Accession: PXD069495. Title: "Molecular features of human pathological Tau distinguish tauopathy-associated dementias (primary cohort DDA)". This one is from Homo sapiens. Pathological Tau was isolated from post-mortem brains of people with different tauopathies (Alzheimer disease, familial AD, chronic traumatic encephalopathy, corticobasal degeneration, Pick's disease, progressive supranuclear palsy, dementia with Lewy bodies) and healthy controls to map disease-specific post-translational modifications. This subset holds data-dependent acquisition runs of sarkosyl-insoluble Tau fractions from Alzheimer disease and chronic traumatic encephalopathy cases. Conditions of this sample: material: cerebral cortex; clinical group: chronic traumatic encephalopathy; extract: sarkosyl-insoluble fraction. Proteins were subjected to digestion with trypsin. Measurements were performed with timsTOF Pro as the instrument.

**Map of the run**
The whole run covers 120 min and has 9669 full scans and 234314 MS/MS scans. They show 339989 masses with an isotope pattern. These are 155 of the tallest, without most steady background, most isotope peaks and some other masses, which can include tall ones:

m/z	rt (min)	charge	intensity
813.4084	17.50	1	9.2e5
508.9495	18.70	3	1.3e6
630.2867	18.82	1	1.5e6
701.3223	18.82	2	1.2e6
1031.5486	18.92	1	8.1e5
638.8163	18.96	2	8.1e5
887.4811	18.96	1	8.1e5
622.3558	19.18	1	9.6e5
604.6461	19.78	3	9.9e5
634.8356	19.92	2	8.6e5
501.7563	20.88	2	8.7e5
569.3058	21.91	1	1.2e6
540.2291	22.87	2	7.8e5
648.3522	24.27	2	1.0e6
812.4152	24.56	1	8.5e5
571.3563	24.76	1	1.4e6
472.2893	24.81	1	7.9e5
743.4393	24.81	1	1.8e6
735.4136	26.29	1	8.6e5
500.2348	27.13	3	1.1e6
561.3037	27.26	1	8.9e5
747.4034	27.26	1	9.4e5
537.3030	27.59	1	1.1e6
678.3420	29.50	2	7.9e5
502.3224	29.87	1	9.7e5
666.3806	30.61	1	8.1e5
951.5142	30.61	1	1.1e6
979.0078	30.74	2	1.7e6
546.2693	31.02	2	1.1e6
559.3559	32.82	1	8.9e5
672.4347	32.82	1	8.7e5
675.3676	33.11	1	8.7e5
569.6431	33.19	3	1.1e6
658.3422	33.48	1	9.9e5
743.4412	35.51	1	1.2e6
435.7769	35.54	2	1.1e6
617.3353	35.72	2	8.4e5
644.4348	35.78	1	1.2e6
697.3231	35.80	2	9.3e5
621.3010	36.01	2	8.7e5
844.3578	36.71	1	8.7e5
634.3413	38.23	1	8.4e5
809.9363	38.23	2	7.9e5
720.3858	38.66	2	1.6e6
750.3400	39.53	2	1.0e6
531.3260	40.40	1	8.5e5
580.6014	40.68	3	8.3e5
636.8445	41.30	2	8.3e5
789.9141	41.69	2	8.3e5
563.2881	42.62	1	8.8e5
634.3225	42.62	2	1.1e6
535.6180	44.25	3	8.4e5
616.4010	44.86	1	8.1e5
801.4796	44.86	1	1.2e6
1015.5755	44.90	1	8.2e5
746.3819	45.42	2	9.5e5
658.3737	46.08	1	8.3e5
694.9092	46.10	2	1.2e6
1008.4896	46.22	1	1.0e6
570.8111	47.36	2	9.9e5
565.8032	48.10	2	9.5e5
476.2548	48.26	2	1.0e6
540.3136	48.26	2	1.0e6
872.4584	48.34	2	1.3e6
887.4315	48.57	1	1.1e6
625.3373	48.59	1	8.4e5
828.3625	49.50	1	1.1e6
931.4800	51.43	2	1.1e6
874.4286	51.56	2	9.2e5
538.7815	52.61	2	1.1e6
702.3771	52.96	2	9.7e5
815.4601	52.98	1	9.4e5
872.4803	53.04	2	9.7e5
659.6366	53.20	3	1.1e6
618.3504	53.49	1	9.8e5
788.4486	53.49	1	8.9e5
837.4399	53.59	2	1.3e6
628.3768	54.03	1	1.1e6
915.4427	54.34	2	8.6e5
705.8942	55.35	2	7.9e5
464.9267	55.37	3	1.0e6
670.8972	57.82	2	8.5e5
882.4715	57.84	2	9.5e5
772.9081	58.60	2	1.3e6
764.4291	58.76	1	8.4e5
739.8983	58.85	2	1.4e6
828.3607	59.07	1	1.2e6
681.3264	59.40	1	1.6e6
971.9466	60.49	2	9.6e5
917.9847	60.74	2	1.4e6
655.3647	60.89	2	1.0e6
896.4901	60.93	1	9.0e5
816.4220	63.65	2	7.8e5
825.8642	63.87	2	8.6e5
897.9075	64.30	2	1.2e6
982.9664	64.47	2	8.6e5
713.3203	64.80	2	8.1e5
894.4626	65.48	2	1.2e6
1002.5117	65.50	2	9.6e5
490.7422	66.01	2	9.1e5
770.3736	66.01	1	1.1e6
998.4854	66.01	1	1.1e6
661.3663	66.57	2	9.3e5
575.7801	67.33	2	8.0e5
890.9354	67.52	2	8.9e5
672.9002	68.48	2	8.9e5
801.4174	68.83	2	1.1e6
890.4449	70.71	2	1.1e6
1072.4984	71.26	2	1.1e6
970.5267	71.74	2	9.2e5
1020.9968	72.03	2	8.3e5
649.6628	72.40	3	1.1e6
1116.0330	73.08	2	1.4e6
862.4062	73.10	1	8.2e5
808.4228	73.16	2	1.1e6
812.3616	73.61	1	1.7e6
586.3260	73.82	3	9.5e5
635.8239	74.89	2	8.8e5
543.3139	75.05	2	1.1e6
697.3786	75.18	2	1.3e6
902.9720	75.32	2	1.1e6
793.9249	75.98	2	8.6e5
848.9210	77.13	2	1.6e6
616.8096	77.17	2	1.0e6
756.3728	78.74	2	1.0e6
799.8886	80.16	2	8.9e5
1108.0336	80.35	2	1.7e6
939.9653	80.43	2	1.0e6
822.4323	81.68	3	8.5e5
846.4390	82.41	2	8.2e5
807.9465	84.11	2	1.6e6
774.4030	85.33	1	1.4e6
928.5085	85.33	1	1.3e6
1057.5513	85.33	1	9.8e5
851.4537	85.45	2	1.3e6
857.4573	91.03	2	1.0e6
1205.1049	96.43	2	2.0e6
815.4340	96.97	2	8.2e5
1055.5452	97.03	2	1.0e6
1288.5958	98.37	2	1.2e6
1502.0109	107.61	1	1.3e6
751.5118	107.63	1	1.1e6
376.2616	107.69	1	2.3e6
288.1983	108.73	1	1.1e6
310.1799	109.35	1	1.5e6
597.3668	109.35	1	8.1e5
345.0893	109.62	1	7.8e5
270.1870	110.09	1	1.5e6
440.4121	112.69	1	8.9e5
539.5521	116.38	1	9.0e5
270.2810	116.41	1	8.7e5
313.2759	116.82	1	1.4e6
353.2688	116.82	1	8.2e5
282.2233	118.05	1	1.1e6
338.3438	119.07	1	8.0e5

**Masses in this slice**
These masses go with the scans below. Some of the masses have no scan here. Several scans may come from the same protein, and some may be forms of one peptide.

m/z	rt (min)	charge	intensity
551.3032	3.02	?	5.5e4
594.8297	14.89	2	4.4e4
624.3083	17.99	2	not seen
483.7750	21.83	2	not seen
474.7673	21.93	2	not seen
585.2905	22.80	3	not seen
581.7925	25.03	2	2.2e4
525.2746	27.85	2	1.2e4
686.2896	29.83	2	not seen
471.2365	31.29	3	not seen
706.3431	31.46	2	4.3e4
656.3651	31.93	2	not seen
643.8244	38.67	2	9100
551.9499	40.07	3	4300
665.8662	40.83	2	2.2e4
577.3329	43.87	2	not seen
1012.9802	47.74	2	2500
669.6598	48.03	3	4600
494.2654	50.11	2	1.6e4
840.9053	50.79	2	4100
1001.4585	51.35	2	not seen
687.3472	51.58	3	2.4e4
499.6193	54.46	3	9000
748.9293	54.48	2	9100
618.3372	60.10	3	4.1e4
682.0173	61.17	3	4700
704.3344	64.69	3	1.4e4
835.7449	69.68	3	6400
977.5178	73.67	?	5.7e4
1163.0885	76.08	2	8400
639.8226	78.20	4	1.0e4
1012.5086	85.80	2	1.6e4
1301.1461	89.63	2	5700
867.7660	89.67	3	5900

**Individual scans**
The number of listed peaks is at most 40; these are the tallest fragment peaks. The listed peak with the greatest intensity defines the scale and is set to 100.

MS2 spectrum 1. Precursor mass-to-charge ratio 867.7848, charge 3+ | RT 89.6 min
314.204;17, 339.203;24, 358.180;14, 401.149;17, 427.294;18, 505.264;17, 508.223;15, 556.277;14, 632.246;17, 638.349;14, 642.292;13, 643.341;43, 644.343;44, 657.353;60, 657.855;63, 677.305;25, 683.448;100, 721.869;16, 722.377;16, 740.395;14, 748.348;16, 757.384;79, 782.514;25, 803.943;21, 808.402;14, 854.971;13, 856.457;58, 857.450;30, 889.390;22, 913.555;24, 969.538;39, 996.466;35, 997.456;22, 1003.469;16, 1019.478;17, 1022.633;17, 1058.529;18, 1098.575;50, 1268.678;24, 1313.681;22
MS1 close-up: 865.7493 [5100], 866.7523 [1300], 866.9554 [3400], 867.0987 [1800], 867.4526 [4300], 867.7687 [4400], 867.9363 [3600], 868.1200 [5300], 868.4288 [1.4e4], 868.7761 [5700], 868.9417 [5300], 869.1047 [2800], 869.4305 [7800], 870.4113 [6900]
Interpreted peaks:
683.45 → y7
782.51 → y8 +V
913.56 → y9 +M
1313.68 → y12 +PEC(pam)
657.35 → y12(2+)
721.87 → y13(2+) +E
314.20 → b3 +SIL
427.29 → b4 +I
1058.53 → b10
740.40 → b7-H2O
401.15 → PEC(pam) internal
657.86 → y12(2+) M+1
722.38 → y13(2+) M+1
Candidate peptides:
1) SILIDESTQATEPEC(pam)MVPVVLGAK (90%)
Source protein: Regulator of nonsense transcripts 1 (UPF1, Q92900)
Apparently also in the isolation window: SSGTASSVAFTPLQGLEIVNPQAAEK, charge 3, m/z 868.12; its peaks: y6 643.34, b8 677.31, b9 748.35, y7 757.38, y8 856.46, y9 969.54, b11 996.47, y10 1098.58, y12 1268.68

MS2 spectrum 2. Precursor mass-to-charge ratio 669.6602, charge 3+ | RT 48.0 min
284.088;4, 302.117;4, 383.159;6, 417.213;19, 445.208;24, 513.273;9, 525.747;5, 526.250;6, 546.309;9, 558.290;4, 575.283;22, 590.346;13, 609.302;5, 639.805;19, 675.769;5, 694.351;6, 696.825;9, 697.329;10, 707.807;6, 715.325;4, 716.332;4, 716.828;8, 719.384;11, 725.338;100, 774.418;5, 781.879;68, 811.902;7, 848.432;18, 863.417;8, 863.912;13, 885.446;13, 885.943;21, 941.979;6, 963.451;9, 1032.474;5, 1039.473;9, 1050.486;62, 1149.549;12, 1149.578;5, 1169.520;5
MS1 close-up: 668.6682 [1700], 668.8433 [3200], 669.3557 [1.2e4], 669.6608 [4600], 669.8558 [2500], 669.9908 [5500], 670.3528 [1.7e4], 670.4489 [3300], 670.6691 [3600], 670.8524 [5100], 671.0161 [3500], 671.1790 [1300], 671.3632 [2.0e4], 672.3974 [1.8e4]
Interpreted peaks:
590.35 → y4
719.38 → y5 +E
848.43 → y6 +E
963.45 → y7 +D
1050.49 → y8 +S
525.75 → y8(2+)
1149.55 → y9 +V
575.28 → y9(2+)
639.81 → y10(2+) +E
696.83 → y11(2+) +N
725.34 → y12(2+) +G
781.88 → y13(2+) +L
863.42 → y14(2+) +Y
445.21 → b4
558.29 → b5 +L
1032.47 → y8-H2O
716.33 → y12-H2O(2+)
716.83 → y12-NH3(2+)
417.21 → a4
526.25 → y8(2+) M+1
697.33 → y11(2+) M+1
863.91 → y14(2+) M+1
Candidate peptides:
1) (pyro)-EVAYLGNEVSDEEC(pam)LKR (75%)
Source protein: N-acylneuraminate cytidylyltransferase (CMAS, Q8NFW8), if the peptide is right

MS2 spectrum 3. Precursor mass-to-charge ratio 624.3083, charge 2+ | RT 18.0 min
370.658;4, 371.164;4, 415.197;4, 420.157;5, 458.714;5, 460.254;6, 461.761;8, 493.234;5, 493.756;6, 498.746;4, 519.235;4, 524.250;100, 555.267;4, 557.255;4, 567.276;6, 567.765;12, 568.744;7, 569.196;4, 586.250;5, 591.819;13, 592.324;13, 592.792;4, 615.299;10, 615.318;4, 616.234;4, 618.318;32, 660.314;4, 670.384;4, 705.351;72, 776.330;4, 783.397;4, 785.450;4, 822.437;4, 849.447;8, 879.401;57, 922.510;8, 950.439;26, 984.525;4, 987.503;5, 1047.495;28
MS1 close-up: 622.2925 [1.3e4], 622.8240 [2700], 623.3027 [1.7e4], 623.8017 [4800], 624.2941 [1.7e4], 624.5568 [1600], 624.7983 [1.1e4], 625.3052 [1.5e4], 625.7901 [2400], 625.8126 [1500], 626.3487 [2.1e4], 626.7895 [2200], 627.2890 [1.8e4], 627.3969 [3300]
Interpreted peaks:
460.25 → y4
618.32 → y6 +GT
705.35 → y7 +S
879.40 → y8 +C(pam)
950.44 → y9 +A
1047.50 → y10 +P
524.25 → y10(2+)
567.77 → y11(2+) +S
615.30 → p-H2O(2+)
420.16 → C(pam)SGT internal
Candidate peptides:
1) LSPAC(pam)SGTSTPR (99%)
Source protein: Dedicator of cytokinesis protein 3 (DOCK3, Q8IZD9)

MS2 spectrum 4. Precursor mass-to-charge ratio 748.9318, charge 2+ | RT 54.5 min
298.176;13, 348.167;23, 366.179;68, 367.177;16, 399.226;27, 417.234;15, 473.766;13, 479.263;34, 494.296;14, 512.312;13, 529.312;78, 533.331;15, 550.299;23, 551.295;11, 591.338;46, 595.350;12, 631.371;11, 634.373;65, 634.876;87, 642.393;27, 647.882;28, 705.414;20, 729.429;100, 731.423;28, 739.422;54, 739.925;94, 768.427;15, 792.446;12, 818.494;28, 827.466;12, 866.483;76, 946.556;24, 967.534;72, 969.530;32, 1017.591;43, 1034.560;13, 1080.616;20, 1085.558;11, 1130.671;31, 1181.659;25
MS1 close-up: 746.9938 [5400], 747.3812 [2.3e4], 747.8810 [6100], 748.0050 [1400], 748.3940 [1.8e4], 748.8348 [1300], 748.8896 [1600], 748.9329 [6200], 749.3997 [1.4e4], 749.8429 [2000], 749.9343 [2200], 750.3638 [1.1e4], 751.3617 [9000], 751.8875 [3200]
Interpreted peaks:
529.31 → y5
642.39 → y6 +L
729.43 → y7 +S
866.48 → y8 +H
967.53 → y9 +T
1080.62 → y10 +L
1181.66 → y11 +T
591.34 → y11(2+)
647.88 → y12(2+) +L
417.23 → b4
631.37 → b6 +LT
768.43 → b7 +H
298.18 → b3-H2O
399.23 → b4-H2O
512.31 → b5-H2O
739.93 → p-H2O(2+)
Candidate peptides:
1) TTLTLTHSLPGISR (99%)
Source protein: Dedicator of cytokinesis protein 3 (DOCK3, Q8IZD9)

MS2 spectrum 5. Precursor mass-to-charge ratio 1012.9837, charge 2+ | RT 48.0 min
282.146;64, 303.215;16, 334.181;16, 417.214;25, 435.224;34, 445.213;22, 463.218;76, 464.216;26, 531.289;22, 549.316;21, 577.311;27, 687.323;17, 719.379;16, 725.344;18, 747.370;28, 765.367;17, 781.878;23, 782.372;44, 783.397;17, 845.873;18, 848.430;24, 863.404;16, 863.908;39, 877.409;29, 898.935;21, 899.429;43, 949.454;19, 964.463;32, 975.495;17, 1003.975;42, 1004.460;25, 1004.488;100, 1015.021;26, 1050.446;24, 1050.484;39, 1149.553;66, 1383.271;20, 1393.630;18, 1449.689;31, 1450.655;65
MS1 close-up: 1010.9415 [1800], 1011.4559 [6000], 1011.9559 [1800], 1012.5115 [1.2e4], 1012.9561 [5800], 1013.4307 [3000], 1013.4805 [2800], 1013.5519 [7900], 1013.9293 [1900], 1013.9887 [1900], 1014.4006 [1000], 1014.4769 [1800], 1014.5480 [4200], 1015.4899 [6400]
Interpreted peaks:
303.22 → y2 +KR
719.38 → y5 +EC(pam)L
848.43 → y6 +E
1050.48 → y8 +SD
1149.55 → y9 +V
1449.69 → y12 +GNE
725.34 → y12(2+)
781.88 → y13(2+) +L
863.40 → y14(2+) +Y
898.94 → y15(2+) +A
463.22 → b4
747.37 → b7 +LGN
975.50 → b9 +EV
282.15 → b3-H2O
445.21 → b4-H2O
435.22 → a4
1003.98 → p-H2O(2+)
1004.46 → p-NH3(2+)
899.43 → y15(2+) M+1
Candidate peptides:
1) EVAYLGNEVSDEEC(pam)LKR (99%)
Source protein: N-acylneuraminate cytidylyltransferase (CMAS, Q8NFW8)

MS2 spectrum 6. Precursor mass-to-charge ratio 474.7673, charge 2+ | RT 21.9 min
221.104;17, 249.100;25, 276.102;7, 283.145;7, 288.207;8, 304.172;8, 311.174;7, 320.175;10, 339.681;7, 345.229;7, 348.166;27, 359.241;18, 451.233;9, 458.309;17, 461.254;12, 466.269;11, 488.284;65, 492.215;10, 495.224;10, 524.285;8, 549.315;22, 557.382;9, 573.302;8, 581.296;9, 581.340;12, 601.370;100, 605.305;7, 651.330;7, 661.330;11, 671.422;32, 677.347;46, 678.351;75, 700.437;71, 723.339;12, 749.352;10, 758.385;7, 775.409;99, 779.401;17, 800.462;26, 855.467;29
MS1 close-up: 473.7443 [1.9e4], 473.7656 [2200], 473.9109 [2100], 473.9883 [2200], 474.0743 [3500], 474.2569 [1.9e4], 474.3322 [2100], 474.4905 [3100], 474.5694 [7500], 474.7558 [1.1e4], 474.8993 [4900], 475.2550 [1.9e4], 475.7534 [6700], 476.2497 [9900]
Interpreted peaks:
288.21 → y2 +LR
359.24 → y3 +A
488.28 → y4 +E
601.37 → y5 +I
700.44 → y6 +V
249.10 → b2 +(pyro)-EH
348.17 → b3 +V
461.25 → b4 +I
661.33 → b6 +EA
221.10 → a2
320.18 → a3
Candidate peptides:
1) (pyro)-EHVIEALR (65%)
Source protein: Large ribosomal subunit protein uL16 (RPL10, P27635) (or a close relative), if the peptide is right

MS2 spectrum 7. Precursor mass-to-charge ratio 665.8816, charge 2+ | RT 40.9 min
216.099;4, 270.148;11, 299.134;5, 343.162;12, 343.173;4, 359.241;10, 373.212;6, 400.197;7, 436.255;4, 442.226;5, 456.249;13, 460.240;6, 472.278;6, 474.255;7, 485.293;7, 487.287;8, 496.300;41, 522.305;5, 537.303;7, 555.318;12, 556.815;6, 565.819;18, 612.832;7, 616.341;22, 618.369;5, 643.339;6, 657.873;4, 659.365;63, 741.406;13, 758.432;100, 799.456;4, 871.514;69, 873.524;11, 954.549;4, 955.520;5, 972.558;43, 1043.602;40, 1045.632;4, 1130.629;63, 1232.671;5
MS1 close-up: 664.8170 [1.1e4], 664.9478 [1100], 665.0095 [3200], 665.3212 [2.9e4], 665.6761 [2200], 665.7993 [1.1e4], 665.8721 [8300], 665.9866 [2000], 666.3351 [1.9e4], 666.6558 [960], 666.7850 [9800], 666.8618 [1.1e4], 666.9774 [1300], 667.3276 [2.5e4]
Interpreted peaks:
359.24 → y3 +LAR
496.30 → y4 +H
659.37 → y5 +Y
758.43 → y6 +V
871.51 → y7 +I
436.26 → y7(2+)
972.56 → y8 +T
1043.60 → y9 +A
522.31 → y9(2+)
1130.63 → y10 +S
565.82 → y10(2+)
616.34 → y11(2+) +T
460.24 → b5
741.41 → y6-NH3
954.55 → y8-H2O
955.52 → y8-NH3
556.82 → y10-H2O(2+)
270.15 → b3-H2O
442.23 → b5-H2O
555.32 → b6-H2O
400.20 → VYH internal
Candidate peptides:
1) VTSATIVYHLAR (99%)
Source protein: Regulator of nonsense transcripts 1 (UPF1, Q92900)

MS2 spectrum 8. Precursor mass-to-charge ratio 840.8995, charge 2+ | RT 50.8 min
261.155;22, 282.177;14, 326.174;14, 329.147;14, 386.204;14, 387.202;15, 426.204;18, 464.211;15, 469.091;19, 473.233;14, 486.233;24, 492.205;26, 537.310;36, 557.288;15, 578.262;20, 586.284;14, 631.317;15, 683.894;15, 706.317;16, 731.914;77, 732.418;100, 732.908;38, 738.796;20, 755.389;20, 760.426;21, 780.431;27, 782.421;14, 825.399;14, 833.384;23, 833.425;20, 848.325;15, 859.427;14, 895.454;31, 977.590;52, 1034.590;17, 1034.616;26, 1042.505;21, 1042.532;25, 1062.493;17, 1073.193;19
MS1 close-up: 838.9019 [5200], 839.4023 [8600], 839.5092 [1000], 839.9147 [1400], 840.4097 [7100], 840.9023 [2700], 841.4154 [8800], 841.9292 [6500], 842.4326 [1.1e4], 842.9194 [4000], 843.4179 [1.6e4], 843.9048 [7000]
Interpreted peaks:
261.16 → y2 +NK
537.31 → y4 +YI
780.43 → y6 +KD
895.45 → y7 +D
1042.53 → y8 +F
492.21 → b4
586.28 → y9-H2O(2+)
Candidate peptides:
1) YQEAFFDKDYINK (99%)
Source protein: Dedicator of cytokinesis protein 3 (DOCK3, Q8IZD9)

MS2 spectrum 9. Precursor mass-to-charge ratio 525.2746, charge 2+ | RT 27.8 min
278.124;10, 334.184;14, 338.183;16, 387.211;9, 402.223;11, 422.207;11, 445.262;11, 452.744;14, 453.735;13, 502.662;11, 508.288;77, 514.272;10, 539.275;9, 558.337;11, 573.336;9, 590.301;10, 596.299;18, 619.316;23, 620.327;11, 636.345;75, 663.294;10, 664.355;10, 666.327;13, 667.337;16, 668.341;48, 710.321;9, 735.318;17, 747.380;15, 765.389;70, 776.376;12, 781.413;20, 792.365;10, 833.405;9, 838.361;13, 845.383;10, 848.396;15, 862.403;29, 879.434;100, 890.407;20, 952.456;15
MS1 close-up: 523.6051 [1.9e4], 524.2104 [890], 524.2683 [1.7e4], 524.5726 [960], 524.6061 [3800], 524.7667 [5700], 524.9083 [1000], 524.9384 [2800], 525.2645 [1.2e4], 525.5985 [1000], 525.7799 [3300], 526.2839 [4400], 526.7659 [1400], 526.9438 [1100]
Interpreted peaks:
338.18 → y2 +YR
508.29 → y4 +GL
636.35 → y5 +Q
765.39 → y6 +E
879.43 → y7 +N
619.32 → y5-NH3
747.38 → y6-H2O
862.40 → y7-NH3
Candidate peptides:
1) GINEQGLYR (98%)
Source protein: Rho GTPase-activating protein 26 (ARHGAP26, Q9UNA1)

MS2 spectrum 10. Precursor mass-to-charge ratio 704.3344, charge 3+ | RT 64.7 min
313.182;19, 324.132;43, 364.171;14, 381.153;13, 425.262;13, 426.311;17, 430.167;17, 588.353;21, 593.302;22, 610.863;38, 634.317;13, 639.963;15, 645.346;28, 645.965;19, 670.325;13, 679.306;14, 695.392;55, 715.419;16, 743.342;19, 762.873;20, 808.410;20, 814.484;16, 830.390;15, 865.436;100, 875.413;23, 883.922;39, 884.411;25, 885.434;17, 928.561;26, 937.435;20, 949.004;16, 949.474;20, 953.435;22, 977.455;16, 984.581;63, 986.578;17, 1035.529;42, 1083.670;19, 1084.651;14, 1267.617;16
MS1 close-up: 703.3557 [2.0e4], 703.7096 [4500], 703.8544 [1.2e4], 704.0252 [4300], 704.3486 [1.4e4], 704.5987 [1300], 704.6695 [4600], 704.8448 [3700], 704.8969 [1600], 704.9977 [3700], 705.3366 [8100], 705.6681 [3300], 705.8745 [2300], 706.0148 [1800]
Interpreted peaks:
425.26 → y3 +LHR
645.35 → y5 +GY
808.41 → y6 +Y
865.44 → y7 +G
1035.53 → y9 +GI
883.92 → y17(2+)
875.41 → y17-NH3(2+)
Candidate peptides:
1) SAWGGEGSLGC(pam)GIGYGYLHR (90%)
Source protein: Golgi reassembly-stacking protein 2 (GORASP2, Q9H8Y8)

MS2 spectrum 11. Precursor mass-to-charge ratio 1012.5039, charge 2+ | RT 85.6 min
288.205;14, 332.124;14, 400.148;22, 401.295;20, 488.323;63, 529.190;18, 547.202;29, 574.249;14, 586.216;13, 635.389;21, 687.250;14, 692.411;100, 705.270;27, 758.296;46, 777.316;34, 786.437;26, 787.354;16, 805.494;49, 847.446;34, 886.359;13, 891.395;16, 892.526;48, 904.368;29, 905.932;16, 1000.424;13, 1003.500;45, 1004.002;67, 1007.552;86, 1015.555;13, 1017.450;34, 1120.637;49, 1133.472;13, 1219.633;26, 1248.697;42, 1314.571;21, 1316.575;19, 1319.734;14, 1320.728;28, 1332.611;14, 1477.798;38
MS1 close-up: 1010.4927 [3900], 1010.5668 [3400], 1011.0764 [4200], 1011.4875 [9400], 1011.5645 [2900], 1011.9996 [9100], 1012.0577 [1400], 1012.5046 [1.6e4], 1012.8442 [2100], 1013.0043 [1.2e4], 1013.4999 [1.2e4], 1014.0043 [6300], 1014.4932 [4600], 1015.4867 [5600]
Interpreted peaks:
288.21 → y2 +IR
488.32 → y4 +SI
635.39 → y5 +F
692.41 → y6 +G
805.49 → y7 +I
892.53 → y8 +S
1007.55 → y9 +D
1120.64 → y10 +L
1248.70 → y11 +Q
1319.73 → y12 +A
1477.80 → y14 +GT
847.45 → y16(2+) +SE
547.20 → b5
705.27 → b7 +GT
904.37 → b9 +AQ
1017.45 → b10 +L
400.15 → b4-H2O
529.19 → b5-H2O
586.22 → b6-H2O
758.30 → b8-H2O
886.36 → b9-H2O
1000.42 → b10-NH3
1003.50 → p-H2O(2+)
1004.00 → p-H2O(2+) M+1
Candidate peptides:
1) DSQSEGTAQLDSIGFSIIR (99%)
Source protein: Rho GTPase-activating protein 26 (ARHGAP26, Q9UNA1)

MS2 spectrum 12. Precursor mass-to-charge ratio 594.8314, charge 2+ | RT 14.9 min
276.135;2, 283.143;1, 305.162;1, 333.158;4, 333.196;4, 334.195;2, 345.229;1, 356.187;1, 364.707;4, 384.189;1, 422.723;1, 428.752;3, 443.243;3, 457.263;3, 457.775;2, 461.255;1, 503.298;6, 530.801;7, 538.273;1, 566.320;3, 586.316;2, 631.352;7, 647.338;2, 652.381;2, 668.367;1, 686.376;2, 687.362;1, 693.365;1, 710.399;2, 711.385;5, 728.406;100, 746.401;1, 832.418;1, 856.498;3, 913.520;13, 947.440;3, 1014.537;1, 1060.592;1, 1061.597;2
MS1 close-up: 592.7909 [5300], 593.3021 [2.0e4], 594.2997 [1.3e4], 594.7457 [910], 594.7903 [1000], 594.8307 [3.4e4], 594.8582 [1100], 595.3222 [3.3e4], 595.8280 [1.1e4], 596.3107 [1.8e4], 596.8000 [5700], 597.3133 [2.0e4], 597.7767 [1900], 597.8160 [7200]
Interpreted peaks:
345.23 → y3 +VAR
503.30 → y5 +GT
631.35 → y6 +Q
728.41 → y7 +P
364.71 → y7(2+)
856.50 → y8 +K
428.75 → y8(2+)
913.52 → y9 +G
457.26 → y9(2+)
1060.59 → y10 +F
530.80 → y10(2+)
566.32 → y11(2+) +A
276.14 → b3 +GAF
333.16 → b4 +G
461.26 → b5 +K
422.72 → b9(2+)
1014.54 → b11 +VA
710.40 → y7-H2O
711.39 → y7-NH3
356.19 → y7-NH3(2+)
443.24 → b5-H2O
305.16 → a4
586.32 → p-NH3(2+)
283.14 → PQG internal
333.20 → FGK internal
384.19 → PQGT internal
1061.60 → y10 M+1
Candidate peptides:
1) GAFGKPQGTVAR (99%)
Source protein: Large ribosomal subunit protein uL16 (RPL10, P27635) (or a close relative)

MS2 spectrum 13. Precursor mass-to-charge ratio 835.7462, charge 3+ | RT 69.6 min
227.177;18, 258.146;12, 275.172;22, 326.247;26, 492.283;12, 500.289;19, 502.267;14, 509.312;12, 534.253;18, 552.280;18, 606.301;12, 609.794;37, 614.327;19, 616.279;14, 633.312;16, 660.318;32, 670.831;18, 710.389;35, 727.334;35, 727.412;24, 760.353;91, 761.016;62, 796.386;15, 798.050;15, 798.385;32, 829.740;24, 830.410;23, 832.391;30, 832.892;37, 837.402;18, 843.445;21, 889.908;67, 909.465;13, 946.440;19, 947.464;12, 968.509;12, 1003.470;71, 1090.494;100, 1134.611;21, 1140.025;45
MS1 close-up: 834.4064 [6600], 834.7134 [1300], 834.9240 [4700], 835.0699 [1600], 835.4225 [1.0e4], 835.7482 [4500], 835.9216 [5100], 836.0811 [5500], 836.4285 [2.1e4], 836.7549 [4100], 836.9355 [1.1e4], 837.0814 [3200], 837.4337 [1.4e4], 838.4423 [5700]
Interpreted peaks:
275.17 → y2 +QK
534.25 → y5 +SGD
633.31 → y6 +V
796.39 → y7 +Y
909.47 → y8 +I
552.28 → y10(2+) +GH
609.79 → y11(2+) +N(deam)
660.32 → y12(2+) +T
832.39 → y15(2+) +GC(pam)L
889.91 → y16(2+) +D
946.44 → y17(2+) +I
1003.47 → y18(2+) +N
1090.49 → y19(2+) +C(pam)
727.33 → y19(3+)
1140.03 → y20(2+) +V
760.35 → y20(3+)
798.05 → y21(3+) +L
227.18 → b2 +LL
326.25 → b3 +V
500.29 → b4 +C(pam)
614.33 → b5 +N
727.41 → b6 +I
258.15 → y2-NH3
710.39 → b6-NH3
829.74 → p-H2O(3+)
798.39 → y21(3+) M+1
832.89 → y15(2+) M+1
Candidate peptides:
1) LLVC(pam)NIDGC(pam)LTN(deam)GHIYVSGDQK (98%)
Source protein: N-acylneuraminate cytidylyltransferase (CMAS, Q8NFW8)

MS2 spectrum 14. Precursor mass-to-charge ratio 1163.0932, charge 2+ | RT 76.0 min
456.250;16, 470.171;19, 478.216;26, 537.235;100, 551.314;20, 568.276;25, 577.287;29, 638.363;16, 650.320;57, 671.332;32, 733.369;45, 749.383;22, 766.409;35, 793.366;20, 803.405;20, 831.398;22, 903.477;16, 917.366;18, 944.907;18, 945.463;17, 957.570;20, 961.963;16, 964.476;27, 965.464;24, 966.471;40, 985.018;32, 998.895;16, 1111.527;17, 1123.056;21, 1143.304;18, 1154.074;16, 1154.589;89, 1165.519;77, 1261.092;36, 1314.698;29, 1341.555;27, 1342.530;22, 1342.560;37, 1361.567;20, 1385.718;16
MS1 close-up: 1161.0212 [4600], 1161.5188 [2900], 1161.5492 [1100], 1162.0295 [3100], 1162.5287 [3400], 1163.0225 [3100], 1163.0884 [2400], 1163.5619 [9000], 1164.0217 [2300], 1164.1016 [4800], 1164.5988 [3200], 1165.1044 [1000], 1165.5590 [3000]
Interpreted peaks:
733.37 → y6
903.48 → y8 +AV
1314.70 → y12
1385.72 → y13 +A
766.41 → b8
537.24 → b6-NH3
650.32 → b7-NH3
749.38 → b8-NH3
1154.07 → p-H2O(2+)
1154.59 → p-NH3(2+)
Candidate peptides:
1) QGN(deam)GPVLVC(pam)APSNIAVDQLTEK (60%)
Source protein: Regulator of nonsense transcripts 1 (UPF1, Q92900), if the peptide is right

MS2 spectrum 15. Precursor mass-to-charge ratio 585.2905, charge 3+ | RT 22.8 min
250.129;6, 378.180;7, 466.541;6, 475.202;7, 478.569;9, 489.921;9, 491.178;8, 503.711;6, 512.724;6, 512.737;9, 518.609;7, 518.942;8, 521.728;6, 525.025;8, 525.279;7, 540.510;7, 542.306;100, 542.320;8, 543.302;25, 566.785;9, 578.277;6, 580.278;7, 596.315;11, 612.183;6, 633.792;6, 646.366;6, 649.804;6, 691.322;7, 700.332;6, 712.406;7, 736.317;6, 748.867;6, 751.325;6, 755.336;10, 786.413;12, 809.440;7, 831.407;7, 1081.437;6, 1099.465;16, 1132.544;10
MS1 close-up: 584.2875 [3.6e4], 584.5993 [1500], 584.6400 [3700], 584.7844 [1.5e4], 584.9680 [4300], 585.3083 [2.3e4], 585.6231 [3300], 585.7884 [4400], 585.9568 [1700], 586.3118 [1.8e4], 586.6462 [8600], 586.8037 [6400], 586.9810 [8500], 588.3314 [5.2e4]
Interpreted peaks:
542.31 → y5
712.41 → y7 +GI
521.73 → b10(2+)
1099.47 → b11 +G
525.28 → y5-NH3
736.32 → b7-H2O
512.72 → b10-H2O(2+)
1081.44 → b11-H2O
Candidate peptides:
1) EHLESASSNSGIPAAQR (60%)
Source protein: Isoform 2 of C2 domain-containing protein 5 (C2CD5, Q86YS7-2) (or a close relative), if the peptide is right

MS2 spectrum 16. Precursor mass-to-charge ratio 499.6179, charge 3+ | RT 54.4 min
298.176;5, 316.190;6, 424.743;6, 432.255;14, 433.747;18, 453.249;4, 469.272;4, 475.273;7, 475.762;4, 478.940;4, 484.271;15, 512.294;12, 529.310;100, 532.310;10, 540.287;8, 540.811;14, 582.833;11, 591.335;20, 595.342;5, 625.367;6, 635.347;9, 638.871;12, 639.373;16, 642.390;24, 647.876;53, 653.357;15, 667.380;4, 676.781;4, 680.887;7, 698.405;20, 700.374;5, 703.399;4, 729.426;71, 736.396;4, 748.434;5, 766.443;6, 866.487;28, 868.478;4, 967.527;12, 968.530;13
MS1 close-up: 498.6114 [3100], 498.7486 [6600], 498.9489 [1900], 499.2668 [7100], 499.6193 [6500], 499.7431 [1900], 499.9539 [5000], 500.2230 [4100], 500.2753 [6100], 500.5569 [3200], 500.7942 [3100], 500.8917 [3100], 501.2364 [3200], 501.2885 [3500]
Same neutral mass as scan 4, at another charge and at about the same time. Recurring here: that scan's y5, y6, y7, y8, y9, y11(2+) and y12(2+).
Interpreted peaks:
432.26 → y4
529.31 → y5 +P
642.39 → y6 +L
729.43 → y7 +S
866.49 → y8 +H
433.75 → y8(2+)
967.53 → y9 +T
484.27 → y9(2+)
540.81 → y10(2+) +L
591.34 → y11(2+) +T
647.88 → y12(2+) +L
698.41 → y13(2+) +T
316.19 → b3 +TTL
968.53 → b9
625.37 → y6-NH3
424.74 → y8-H2O(2+)
475.27 → y9-H2O(2+)
582.83 → y11-NH3(2+)
638.87 → y12-H2O(2+)
639.37 → y12-NH3(2+)
298.18 → b3-H2O
475.76 → b9-H2O(2+)
453.25 → TLTH internal
Candidate peptides:
1) TTLTLTHSLPGISR (99%)
Source protein: Dedicator of cytokinesis protein 3 (DOCK3, Q8IZD9)

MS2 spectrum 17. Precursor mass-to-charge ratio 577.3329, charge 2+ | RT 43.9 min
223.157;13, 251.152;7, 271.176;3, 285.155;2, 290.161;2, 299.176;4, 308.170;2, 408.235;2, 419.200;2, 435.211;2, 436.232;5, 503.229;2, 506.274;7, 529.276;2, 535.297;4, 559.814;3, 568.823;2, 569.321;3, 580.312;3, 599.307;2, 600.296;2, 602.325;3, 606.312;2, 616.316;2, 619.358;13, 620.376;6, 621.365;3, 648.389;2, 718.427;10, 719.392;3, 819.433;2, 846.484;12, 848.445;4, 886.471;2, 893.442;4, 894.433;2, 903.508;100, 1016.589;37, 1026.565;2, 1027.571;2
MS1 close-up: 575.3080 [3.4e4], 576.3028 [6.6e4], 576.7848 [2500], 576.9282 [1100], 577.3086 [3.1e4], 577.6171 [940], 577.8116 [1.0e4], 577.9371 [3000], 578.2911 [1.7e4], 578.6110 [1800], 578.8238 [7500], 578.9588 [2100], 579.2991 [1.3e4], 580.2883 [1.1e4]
Interpreted peaks:
506.27 → y4
619.36 → y5 +I
718.43 → y6 +V
846.48 → y7 +Q
903.51 → y8 +G
1016.59 → y9 +I
251.15 → b2 +HI
308.17 → b3 +G
436.23 → b4 +Q
535.30 → b5 +V
271.18 → y2-NH3
886.47 → y8-NH3
290.16 → b3-H2O
419.20 → b4-NH3
848.45 → b8-H2O
223.16 → a2
408.24 → a4
285.16 → GQV internal
Candidate peptides:
1) HIGQVIMSIR (99%)
Source protein: Large ribosomal subunit protein uL16 (RPL10, P27635) (or a close relative)

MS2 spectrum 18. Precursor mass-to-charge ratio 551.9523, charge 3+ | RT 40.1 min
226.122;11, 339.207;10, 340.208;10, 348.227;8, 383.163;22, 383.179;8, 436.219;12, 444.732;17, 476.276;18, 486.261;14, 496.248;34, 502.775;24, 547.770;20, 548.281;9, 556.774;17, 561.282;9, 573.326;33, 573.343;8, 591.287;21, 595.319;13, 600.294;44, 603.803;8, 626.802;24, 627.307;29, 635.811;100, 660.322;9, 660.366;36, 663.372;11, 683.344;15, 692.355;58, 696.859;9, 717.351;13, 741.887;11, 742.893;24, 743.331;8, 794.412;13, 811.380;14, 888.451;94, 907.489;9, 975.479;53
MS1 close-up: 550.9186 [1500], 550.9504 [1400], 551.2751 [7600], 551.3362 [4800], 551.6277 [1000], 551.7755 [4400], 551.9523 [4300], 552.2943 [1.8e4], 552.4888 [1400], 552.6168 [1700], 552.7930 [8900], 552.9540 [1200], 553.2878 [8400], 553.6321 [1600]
Interpreted peaks:
476.28 → y4
573.33 → y5 +P
660.37 → y6 +S
888.45 → y8 +PM
444.73 → y8(2+)
975.48 → y9 +S
556.77 → y10(2+) +H
600.29 → y11(2+) +S
635.81 → y12(2+) +A
692.36 → y13(2+) +L
741.89 → y14(2+) +V
436.22 → y8-NH3(2+)
547.77 → y10-H2O(2+)
591.29 → y11-H2O(2+)
626.80 → y12-H2O(2+)
627.31 → y12-NH3(2+)
683.34 → y13-H2O(2+)
Candidate peptides:
1) GNVLASHSPMSPESIK (99%)
Source protein: Dedicator of cytokinesis protein 3 (DOCK3, Q8IZD9)

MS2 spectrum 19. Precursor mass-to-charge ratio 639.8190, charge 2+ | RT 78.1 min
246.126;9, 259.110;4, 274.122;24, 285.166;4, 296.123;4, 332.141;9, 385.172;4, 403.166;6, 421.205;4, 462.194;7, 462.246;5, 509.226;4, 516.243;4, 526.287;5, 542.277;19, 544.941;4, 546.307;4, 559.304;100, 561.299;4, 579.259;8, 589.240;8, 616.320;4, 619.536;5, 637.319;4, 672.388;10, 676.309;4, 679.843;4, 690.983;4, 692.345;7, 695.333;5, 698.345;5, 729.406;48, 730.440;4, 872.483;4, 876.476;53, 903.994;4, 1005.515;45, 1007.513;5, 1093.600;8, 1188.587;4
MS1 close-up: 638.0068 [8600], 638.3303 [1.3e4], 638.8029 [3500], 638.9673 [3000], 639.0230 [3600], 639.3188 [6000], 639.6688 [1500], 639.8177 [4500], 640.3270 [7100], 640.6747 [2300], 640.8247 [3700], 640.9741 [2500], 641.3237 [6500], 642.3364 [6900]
Interpreted peaks:
462.25 → y3 +LC(pam)R
559.30 → y4 +P
672.39 → y5 +I
729.41 → y6 +G
876.48 → y7 +F
1005.52 → y8 +E
274.12 → b2 +SW
403.17 → b3 +E
332.14 → y2-NH3
542.28 → y4-NH3
589.24 → b5-H2O
246.13 → a2
Candidate peptides:
1) SWEFGIPLC(pam)R (99%)
Source protein: Dedicator of cytokinesis protein 3 (DOCK3, Q8IZD9)

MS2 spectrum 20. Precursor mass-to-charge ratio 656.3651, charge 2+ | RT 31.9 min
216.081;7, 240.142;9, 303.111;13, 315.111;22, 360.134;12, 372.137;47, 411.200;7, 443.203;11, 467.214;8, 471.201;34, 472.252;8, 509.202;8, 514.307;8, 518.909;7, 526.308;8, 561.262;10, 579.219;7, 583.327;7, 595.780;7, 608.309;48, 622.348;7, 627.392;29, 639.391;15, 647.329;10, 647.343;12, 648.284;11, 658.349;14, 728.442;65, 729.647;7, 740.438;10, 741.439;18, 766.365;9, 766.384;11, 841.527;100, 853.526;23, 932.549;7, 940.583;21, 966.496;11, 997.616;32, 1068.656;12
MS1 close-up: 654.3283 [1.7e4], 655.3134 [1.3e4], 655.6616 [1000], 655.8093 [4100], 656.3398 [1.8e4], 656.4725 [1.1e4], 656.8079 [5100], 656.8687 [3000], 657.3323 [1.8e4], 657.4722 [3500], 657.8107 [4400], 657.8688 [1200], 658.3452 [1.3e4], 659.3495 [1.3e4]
Interpreted peaks:
514.31 → y4
627.39 → y5 +L
728.44 → y6 +T
841.53 → y7 +I
940.58 → y8 +V
997.62 → y9 +G
315.11 → b3 +GC(pam)T(-h2o)
372.14 → b4 +G
471.20 → b5 +V
443.20 → a5
Candidate peptides:
1) GC(pam)T(-h2o)GVITLNRPK (90%)
Source protein: 3-hydroxyisobutyryl-CoA hydrolase, mitochondrial (HIBCH, Q6NVY1)

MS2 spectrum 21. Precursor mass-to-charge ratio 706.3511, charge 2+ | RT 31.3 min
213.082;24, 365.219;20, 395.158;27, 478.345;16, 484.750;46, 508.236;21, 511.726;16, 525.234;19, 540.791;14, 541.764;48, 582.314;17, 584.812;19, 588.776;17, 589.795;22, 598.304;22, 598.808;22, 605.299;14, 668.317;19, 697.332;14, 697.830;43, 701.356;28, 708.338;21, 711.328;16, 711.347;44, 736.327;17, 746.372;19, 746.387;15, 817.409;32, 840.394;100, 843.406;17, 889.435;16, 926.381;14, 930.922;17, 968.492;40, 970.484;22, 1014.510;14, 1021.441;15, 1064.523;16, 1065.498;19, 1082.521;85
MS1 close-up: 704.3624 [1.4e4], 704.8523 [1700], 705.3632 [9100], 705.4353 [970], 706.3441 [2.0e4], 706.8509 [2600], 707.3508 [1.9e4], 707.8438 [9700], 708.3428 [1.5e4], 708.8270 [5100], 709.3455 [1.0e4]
Interpreted peaks:
582.31 → y4
711.35 → y5 +E
840.39 → y6 +E
968.49 → y7 +K
484.75 → y7(2+)
1082.52 → y8 +N
541.76 → y8(2+)
598.30 → y9(2+) +I
701.36 → b6
1064.52 → y8-H2O
1065.50 → y8-NH3
589.80 → y9-NH3(2+)
697.33 → p-H2O(2+)
697.83 → p-NH3(2+)
598.81 → y9(2+) M+1
Candidate peptides:
1) SEINKEEMYIR (99%)
Source protein: Dedicator of cytokinesis protein 3 (DOCK3, Q8IZD9)

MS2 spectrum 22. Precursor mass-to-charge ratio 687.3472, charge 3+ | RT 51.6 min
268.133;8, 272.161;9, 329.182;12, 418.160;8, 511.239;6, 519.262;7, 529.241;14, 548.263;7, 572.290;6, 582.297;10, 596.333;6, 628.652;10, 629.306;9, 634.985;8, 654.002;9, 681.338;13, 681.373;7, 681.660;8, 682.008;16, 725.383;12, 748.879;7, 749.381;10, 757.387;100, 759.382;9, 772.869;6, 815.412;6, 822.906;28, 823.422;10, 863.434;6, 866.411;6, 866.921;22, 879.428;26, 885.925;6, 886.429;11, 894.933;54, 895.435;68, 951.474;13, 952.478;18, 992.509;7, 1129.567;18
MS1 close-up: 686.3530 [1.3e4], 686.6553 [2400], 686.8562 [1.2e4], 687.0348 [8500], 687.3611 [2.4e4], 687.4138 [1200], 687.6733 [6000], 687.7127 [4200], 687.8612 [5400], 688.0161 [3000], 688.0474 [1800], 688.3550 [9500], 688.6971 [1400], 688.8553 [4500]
Interpreted peaks:
879.43 → y8
992.51 → y9 +I
1129.57 → y10 +H
757.39 → y14(2+)
822.91 → y15(2+) +M
894.93 → y17(2+) +GS
951.47 → y18(2+) +L
272.16 → b3 +GTL
329.18 → b4 +G
725.38 → y14-CH4SO(2+)
748.88 → y14-NH3(2+)
885.93 → y17-H2O(2+)
886.43 → y17-NH3(2+)
529.24 → b6-H2O
582.30 → b12-H2O(2+)
681.34 → p-H2O(3+)
681.66 → p-NH3(3+)
749.38 → y14-NH3(2+) M+1
895.44 → y17(2+) M+1
Candidate peptides:
1) GTLGSMPSTVHIGQSM(ox)DVVK (90%)
Source protein: Dedicator of cytokinesis protein 3 (DOCK3, Q8IZD9)

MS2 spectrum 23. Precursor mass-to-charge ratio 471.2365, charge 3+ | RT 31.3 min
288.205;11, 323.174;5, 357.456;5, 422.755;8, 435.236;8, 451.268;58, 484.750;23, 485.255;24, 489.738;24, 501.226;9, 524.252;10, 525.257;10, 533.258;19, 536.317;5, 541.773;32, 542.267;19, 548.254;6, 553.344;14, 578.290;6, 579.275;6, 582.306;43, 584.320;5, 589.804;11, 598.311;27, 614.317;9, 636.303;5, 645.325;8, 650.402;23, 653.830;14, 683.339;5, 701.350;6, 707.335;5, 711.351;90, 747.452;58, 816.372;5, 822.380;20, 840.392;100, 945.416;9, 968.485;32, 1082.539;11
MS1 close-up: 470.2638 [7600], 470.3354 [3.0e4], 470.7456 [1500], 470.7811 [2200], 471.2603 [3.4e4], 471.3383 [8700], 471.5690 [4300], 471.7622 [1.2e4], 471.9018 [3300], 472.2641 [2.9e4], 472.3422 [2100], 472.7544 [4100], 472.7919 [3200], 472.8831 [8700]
Same neutral mass as scan 21, in a different charge state and at about the same time. Recurring here: that scan's y4, y5, y6, y7, y7(2+), y8, y8(2+) and y9(2+).
Interpreted peaks:
288.21 → y2 +IR
451.27 → y3 +Y
582.31 → y4 +M
711.35 → y5 +E
840.39 → y6 +E
968.49 → y7 +K
484.75 → y7(2+)
1082.54 → y8 +N
541.77 → y8(2+)
598.31 → y9(2+) +I
701.35 → b6
822.38 → y6-H2O
533.26 → y8-NH3(2+)
589.80 → y9-NH3(2+)
653.83 → y10-H2O(2+)
683.34 → b6-H2O
485.26 → y7(2+) M+1
Candidate peptides:
1) SEINKEEMYIR (99%)
Source protein: Dedicator of cytokinesis protein 3 (DOCK3, Q8IZD9)

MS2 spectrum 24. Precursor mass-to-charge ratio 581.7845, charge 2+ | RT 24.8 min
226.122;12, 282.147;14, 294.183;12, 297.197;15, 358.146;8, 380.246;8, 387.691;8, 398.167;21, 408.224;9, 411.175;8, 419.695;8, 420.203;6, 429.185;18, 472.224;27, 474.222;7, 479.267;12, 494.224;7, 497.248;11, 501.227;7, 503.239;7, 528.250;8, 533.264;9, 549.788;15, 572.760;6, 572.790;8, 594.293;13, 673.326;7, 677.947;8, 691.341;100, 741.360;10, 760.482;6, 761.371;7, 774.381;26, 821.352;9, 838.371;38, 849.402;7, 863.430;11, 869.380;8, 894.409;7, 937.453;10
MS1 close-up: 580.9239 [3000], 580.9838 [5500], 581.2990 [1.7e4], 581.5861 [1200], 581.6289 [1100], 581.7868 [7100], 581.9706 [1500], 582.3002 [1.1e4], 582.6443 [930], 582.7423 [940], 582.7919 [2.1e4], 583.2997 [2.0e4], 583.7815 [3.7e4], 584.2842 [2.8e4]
Interpreted peaks:
294.18 → y2 +FK
479.27 → y4 +GQ
594.29 → y5 +D
691.34 → y6 +P
838.37 → y7 +M(ox)
419.70 → y7(2+)
937.45 → y8 +V
226.12 → b3 +AT(-h2o)A
472.22 → b5 +VM(ox)
869.38 → b9
673.33 → y6-H2O
774.38 → y7-CH4SO
821.35 → y7-NH3
411.18 → y7-NH3(2+)
408.22 → b5-CH4SO
549.79 → p-CH4SO(2+)
572.79 → p-H2O(2+)
398.17 → PDGQ internal
Candidate peptides:
1) AT(-h2o)AVM(ox)PDGQFK (85%)
Source protein: Peroxiredoxin-1 (PRDX1, Q06830)

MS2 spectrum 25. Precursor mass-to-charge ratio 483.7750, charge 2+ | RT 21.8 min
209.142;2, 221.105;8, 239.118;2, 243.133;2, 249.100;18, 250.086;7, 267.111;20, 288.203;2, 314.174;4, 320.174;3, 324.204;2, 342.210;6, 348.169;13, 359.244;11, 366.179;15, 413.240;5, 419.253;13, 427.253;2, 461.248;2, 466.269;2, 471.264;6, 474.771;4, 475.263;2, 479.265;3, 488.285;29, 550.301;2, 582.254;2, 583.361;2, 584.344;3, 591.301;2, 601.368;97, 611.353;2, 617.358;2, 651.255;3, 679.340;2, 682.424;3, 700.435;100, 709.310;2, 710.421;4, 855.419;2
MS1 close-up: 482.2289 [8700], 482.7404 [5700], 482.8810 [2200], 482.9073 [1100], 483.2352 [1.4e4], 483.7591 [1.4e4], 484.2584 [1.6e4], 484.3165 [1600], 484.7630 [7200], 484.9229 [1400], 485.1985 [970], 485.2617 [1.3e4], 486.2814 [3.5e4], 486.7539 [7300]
Interpreted peaks:
288.20 → y2 +LR
359.24 → y3 +A
488.29 → y4 +E
601.37 → y5 +I
700.44 → y6 +V
419.25 → y7(2+) +H
267.11 → b2 +EH
366.18 → b3 +V
479.27 → b4 +I
679.34 → b6 +EA
342.21 → y3-NH3
471.26 → y4-NH3
583.36 → y5-H2O
584.34 → y5-NH3
682.42 → y6-H2O
249.10 → b2-H2O
348.17 → b3-H2O
461.25 → b4-H2O
239.12 → a2
474.77 → p-H2O(2+)
475.26 → p-NH3(2+)
243.13 → IE internal
314.17 → IEA internal
413.24 → VIEA internal
Candidate peptides:
1) EHVIEALR (99%)
Source protein: Large ribosomal subunit protein uL16 (RPL10, P27635) (or a close relative)

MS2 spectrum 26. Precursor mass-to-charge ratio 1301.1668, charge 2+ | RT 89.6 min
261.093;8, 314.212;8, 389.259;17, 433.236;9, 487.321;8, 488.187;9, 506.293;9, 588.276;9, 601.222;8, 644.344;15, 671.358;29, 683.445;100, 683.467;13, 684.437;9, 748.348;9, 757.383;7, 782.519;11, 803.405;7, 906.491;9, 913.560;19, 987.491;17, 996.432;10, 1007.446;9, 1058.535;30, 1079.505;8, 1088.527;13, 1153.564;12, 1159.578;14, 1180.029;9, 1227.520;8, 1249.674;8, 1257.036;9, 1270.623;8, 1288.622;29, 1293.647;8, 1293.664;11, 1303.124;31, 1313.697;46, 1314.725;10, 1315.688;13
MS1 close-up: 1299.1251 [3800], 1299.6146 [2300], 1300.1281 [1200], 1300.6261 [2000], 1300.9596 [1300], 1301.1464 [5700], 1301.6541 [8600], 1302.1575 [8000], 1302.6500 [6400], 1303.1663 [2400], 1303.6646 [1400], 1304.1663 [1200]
The same neutral mass as scan 1, at another charge and at about the same time. Recurring here: that scan's b3, b10, y7, y8, y9 and y12.
Interpreted peaks:
487.32 → y5
683.45 → y7 +PV
782.52 → y8 +V
913.56 → y9 +M
1313.70 → y12 +PEC(pam)
314.21 → b3 +SIL
671.36 → b6 +IDE
987.49 → b9 +STQ
1058.54 → b10 +A
1159.58 → b11 +T
1288.62 → b12 +E
1079.51 → y20-NH3(2+)
1270.62 → b12-H2O
Candidate peptides:
1) SILIDESTQATEPEC(pam)MVPVVLGAK (90%)
Source protein: Regulator of nonsense transcripts 1 (UPF1, Q92900)

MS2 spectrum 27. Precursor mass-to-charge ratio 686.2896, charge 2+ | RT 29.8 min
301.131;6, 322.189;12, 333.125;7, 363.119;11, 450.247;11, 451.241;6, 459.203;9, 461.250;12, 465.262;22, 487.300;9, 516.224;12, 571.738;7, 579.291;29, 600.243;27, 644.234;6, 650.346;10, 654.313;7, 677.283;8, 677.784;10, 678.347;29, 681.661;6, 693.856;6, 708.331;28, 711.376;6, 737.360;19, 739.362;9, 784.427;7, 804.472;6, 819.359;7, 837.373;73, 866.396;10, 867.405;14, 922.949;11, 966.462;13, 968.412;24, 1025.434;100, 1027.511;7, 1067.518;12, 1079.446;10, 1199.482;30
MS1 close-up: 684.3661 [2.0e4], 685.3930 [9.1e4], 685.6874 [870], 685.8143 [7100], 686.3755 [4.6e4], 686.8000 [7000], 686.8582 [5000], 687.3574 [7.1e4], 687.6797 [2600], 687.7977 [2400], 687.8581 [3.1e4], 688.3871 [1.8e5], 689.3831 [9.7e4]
Interpreted peaks:
322.19 → y2 +FR
450.25 → y3 +Q
579.29 → y4 +E
708.33 → y5 +E
837.37 → y6 +E
968.41 → y7 +M
1025.43 → y8 +G
1199.48 → y9 +C(pam)
600.24 → y9(2+)
819.36 → y6-H2O
677.28 → p-H2O(2+)
677.78 → p-H2O(2+) M+1
Candidate peptides:
1) ATC(pam)GMEEEQFR (99%)
Source protein: Dedicator of cytokinesis protein 3 (DOCK3, Q8IZD9)

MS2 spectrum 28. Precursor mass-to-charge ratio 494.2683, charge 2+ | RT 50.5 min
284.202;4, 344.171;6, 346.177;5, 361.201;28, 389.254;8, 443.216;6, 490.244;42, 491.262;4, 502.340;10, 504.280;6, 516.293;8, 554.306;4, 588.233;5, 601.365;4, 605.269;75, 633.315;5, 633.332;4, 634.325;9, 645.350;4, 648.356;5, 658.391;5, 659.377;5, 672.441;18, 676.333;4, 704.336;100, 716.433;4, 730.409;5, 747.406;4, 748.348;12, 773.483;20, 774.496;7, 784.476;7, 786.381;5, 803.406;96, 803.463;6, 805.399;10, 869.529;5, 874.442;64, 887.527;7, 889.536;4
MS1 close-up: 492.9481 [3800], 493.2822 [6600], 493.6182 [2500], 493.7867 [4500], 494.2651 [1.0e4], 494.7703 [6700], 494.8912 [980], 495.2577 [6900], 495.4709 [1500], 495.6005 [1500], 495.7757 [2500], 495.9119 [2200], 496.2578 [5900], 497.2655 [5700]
Interpreted peaks:
361.20 → y2 +WR
490.24 → y3 +E
605.27 → y4 +D
704.34 → y5 +V
803.41 → y6 +V
874.44 → y7 +A
284.20 → b3 +LAV
344.17 → y2-NH3
588.23 → y4-NH3
786.38 → y6-NH3
443.22 → VVDE internal
Candidate peptides:
1) LAVVDEWR (99%)
Source protein: N-acylneuraminate cytidylyltransferase (CMAS, Q8NFW8)

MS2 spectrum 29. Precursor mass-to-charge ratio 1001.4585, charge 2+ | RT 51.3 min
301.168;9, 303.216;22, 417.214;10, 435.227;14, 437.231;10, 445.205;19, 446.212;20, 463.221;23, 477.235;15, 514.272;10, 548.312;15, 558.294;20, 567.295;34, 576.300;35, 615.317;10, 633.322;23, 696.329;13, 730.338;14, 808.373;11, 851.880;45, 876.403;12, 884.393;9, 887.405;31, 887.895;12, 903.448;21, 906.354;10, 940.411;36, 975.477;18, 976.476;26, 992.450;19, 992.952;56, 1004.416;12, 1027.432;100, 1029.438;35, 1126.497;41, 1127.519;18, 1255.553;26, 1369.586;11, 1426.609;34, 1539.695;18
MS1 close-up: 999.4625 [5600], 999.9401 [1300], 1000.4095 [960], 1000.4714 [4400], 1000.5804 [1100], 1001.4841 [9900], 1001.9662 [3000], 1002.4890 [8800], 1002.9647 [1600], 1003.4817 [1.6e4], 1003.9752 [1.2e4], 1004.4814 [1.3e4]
Against scan 5, the neutral mass is about 23.05 Da lighter. Recurring here: scan 5's b4, b9 and y2. Shifted by that mass, divided by the ion's charge: that scan's y5 to 696.33, y8 to 1027.43, y9 to 1126.50, y12 to 1426.61, y14(2+) to 851.88.
Interpreted peaks:
303.22 → y2 +KR
567.30 → y4 +C(triox)L
696.33 → y5 +E
940.41 → y7 +DE
1027.43 → y8 +S
1126.50 → y9 +V
1255.55 → y10 +E
1369.59 → y11 +N
1426.61 → y12 +G
1539.70 → y13 +L
851.88 → y14(2+) +Y
887.41 → y15(2+) +A
463.22 → b4
576.30 → b5 +L
633.32 → b6 +G
876.40 → b8 +NE
975.48 → b9 +V
445.21 → b4-H2O
558.29 → b5-H2O
615.32 → b6-H2O
730.34 → b7-NH3
992.45 → p-H2O(2+)
992.95 → p-NH3(2+)
Candidate peptides:
1) EVAYLGNEVSDEEC(triox)LKR (85%)
Source protein: N-acylneuraminate cytidylyltransferase (CMAS, Q8NFW8)

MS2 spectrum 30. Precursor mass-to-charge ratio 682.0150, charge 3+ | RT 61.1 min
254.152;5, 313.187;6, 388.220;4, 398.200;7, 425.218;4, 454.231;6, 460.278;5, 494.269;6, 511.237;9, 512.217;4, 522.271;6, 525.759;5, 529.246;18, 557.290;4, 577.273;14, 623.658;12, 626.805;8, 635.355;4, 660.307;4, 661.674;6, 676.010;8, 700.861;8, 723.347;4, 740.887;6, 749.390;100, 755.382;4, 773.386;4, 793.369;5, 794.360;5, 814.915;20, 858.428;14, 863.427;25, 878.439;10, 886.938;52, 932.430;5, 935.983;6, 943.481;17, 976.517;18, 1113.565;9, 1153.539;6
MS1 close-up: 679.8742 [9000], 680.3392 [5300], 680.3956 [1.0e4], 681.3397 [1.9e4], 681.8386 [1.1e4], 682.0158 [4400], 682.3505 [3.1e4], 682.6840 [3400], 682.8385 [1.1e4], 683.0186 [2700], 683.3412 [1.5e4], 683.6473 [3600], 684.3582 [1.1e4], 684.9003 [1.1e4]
Compared with scan 22, this peptide measures about 16.00 Da lighter. Moved by the same mass, divided by the ion's charge: that scan's y8 to 863.43, y9 to 976.52, y10 to 1113.57, y14(2+) to 749.39, y15(2+) to 814.92.
Interpreted peaks:
460.28 → y4
863.43 → y8
976.52 → y9 +I
1113.57 → y10 +H
557.29 → y10(2+)
700.86 → y13(2+) +STV
749.39 → y14(2+) +P
814.92 → y15(2+) +M
858.43 → y16(2+) +S
886.94 → y17(2+) +G
943.48 → y18(2+) +L
740.89 → y14-NH3(2+)
254.15 → b3-H2O
398.20 → b5-H2O
529.25 → b6-H2O
525.76 → b11-H2O(2+)
676.01 → p-H2O(3+)
425.22 → STVH internal
522.27 → PSTVH internal
635.36 → PSTVHI internal
Candidate peptides:
1) GTLGSMPSTVHIGQSMDVVK (99%)
Source protein: Dedicator of cytokinesis protein 3 (DOCK3, Q8IZD9)

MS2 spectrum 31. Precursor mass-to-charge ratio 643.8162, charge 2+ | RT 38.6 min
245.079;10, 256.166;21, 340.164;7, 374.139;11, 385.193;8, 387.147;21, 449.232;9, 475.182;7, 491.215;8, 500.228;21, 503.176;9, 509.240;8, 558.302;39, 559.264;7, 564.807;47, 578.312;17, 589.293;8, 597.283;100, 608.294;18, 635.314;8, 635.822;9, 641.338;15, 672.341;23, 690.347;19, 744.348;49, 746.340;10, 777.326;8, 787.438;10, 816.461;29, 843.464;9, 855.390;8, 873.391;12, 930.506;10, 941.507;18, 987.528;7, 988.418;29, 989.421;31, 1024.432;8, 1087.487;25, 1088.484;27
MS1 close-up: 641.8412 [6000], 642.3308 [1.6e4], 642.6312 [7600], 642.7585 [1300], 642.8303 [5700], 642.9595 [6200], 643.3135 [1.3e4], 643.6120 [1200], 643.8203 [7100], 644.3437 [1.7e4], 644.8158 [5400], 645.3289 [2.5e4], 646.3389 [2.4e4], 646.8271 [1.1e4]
Interpreted peaks:
387.15 → y3 +C(pam)GH
500.23 → y4 +L
597.28 → y5 +P
744.35 → y6 +F
873.39 → y7 +E
988.42 → y8 +D
1087.49 → y9 +V
608.29 → y10(2+) +K
690.35 → b6
672.34 → b6-H2O
385.19 → PLC(pam) internal
491.22 → VDEF internal
989.42 → y8 M+1
1088.48 → y9 M+1
Candidate peptides:
1) AKVDEFPLC(pam)GH (99%)
Source protein: Large ribosomal subunit protein uL16 (RPL10, P27635)

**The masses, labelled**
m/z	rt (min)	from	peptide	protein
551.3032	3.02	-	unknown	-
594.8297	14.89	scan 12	GAFGKPQGTVAR	RPL10 (or a close relative)
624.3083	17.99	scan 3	LSPAC(pam)SGTSTPR	DOCK3
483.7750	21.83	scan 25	EHVIEALR	RPL10 (or a close relative)
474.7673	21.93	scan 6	(pyro)-EHVIEALR (uncertain)	RPL10 (or a close relative), if the peptide is right
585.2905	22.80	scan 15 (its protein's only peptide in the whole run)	EHLESASSNSGIPAAQR (uncertain)	C2CD5 (or a close relative), if the peptide is right (rests on one peptide)
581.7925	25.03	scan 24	AT(-h2o)AVM(ox)PDGQFK	PRDX1
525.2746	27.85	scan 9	GINEQGLYR	ARHGAP26
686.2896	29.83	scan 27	ATC(pam)GMEEEQFR	DOCK3
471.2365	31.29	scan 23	SEINKEEMYIR	DOCK3
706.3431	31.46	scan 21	SEINKEEMYIR	DOCK3
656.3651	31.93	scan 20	GC(pam)T(-h2o)GVITLNRPK	HIBCH
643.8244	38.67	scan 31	AKVDEFPLC(pam)GH	RPL10
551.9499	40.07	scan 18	GNVLASHSPMSPESIK	DOCK3
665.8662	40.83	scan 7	VTSATIVYHLAR	UPF1
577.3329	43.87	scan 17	HIGQVIMSIR	RPL10 (or a close relative)
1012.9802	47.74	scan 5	EVAYLGNEVSDEEC(pam)LKR	CMAS
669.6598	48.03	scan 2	(pyro)-EVAYLGNEVSDEEC(pam)LKR (uncertain)	CMAS, if the peptide is right
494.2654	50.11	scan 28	LAVVDEWR	CMAS
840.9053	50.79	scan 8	YQEAFFDKDYINK	DOCK3
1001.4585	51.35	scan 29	EVAYLGNEVSDEEC(triox)LKR	CMAS
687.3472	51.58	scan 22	GTLGSMPSTVHIGQSM(ox)DVVK	DOCK3
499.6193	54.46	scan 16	TTLTLTHSLPGISR	DOCK3
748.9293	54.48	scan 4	TTLTLTHSLPGISR	DOCK3
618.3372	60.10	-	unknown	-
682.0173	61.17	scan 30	GTLGSMPSTVHIGQSMDVVK	DOCK3
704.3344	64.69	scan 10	SAWGGEGSLGC(pam)GIGYGYLHR	GORASP2
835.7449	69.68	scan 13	LLVC(pam)NIDGC(pam)LTN(deam)GHIYVSGDQK	CMAS
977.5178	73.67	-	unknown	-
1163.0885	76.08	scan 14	QGN(deam)GPVLVC(pam)APSNIAVDQLTEK (uncertain)	UPF1, if the peptide is right
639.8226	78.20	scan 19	SWEFGIPLC(pam)R	DOCK3
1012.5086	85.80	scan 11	DSQSEGTAQLDSIGFSIIR	ARHGAP26
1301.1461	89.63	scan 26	SILIDESTQATEPEC(pam)MVPVVLGAK	UPF1
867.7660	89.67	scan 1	SILIDESTQATEPEC(pam)MVPVVLGAK	UPF1

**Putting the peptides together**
- Scans 1, 7 and 26: 2 peptides of Regulator of nonsense transcripts 1 (UPF1, Q92900). These scans cover residues 511-522 and 643-666 of its 1129 residues. Scan 14 may belong here too.
- Scans 3, 4, 8, 16, 18, 19, 21, 22, 23, 27 and 30: 8 peptides of Dedicator of cytokinesis protein 3 (DOCK3, Q8IZD9). These scans cover residues 747-757, 814-833, 1229-1239, 1306-1315, 1479-1492, 1559-1571 and 1636-1663 of its 2030 residues.
- Scans 5, 13, 28 and 29: 3 peptides of N-acylneuraminate cytidylyltransferase (CMAS, Q8NFW8). These scans cover residues 277-298, 351-358 and 367-383 of its 434 residues. Scan 2 may belong here too.
- Scans 9 and 11: 2 peptides of Rho GTPase-activating protein 26 (ARHGAP26, Q9UNA1). These scans cover residues 376-394 and 404-412 of its 814 residues.
- Scans 12, 17, 25 and 31: 4 peptides of Large ribosomal subunit protein uL16 (RPL10, P27635). These scans cover residues 41-51, 117-128, 130-139 and 146-153 of its 214 residues. 3 of the peptides could also come from a close relative. Scan 6 may belong here too.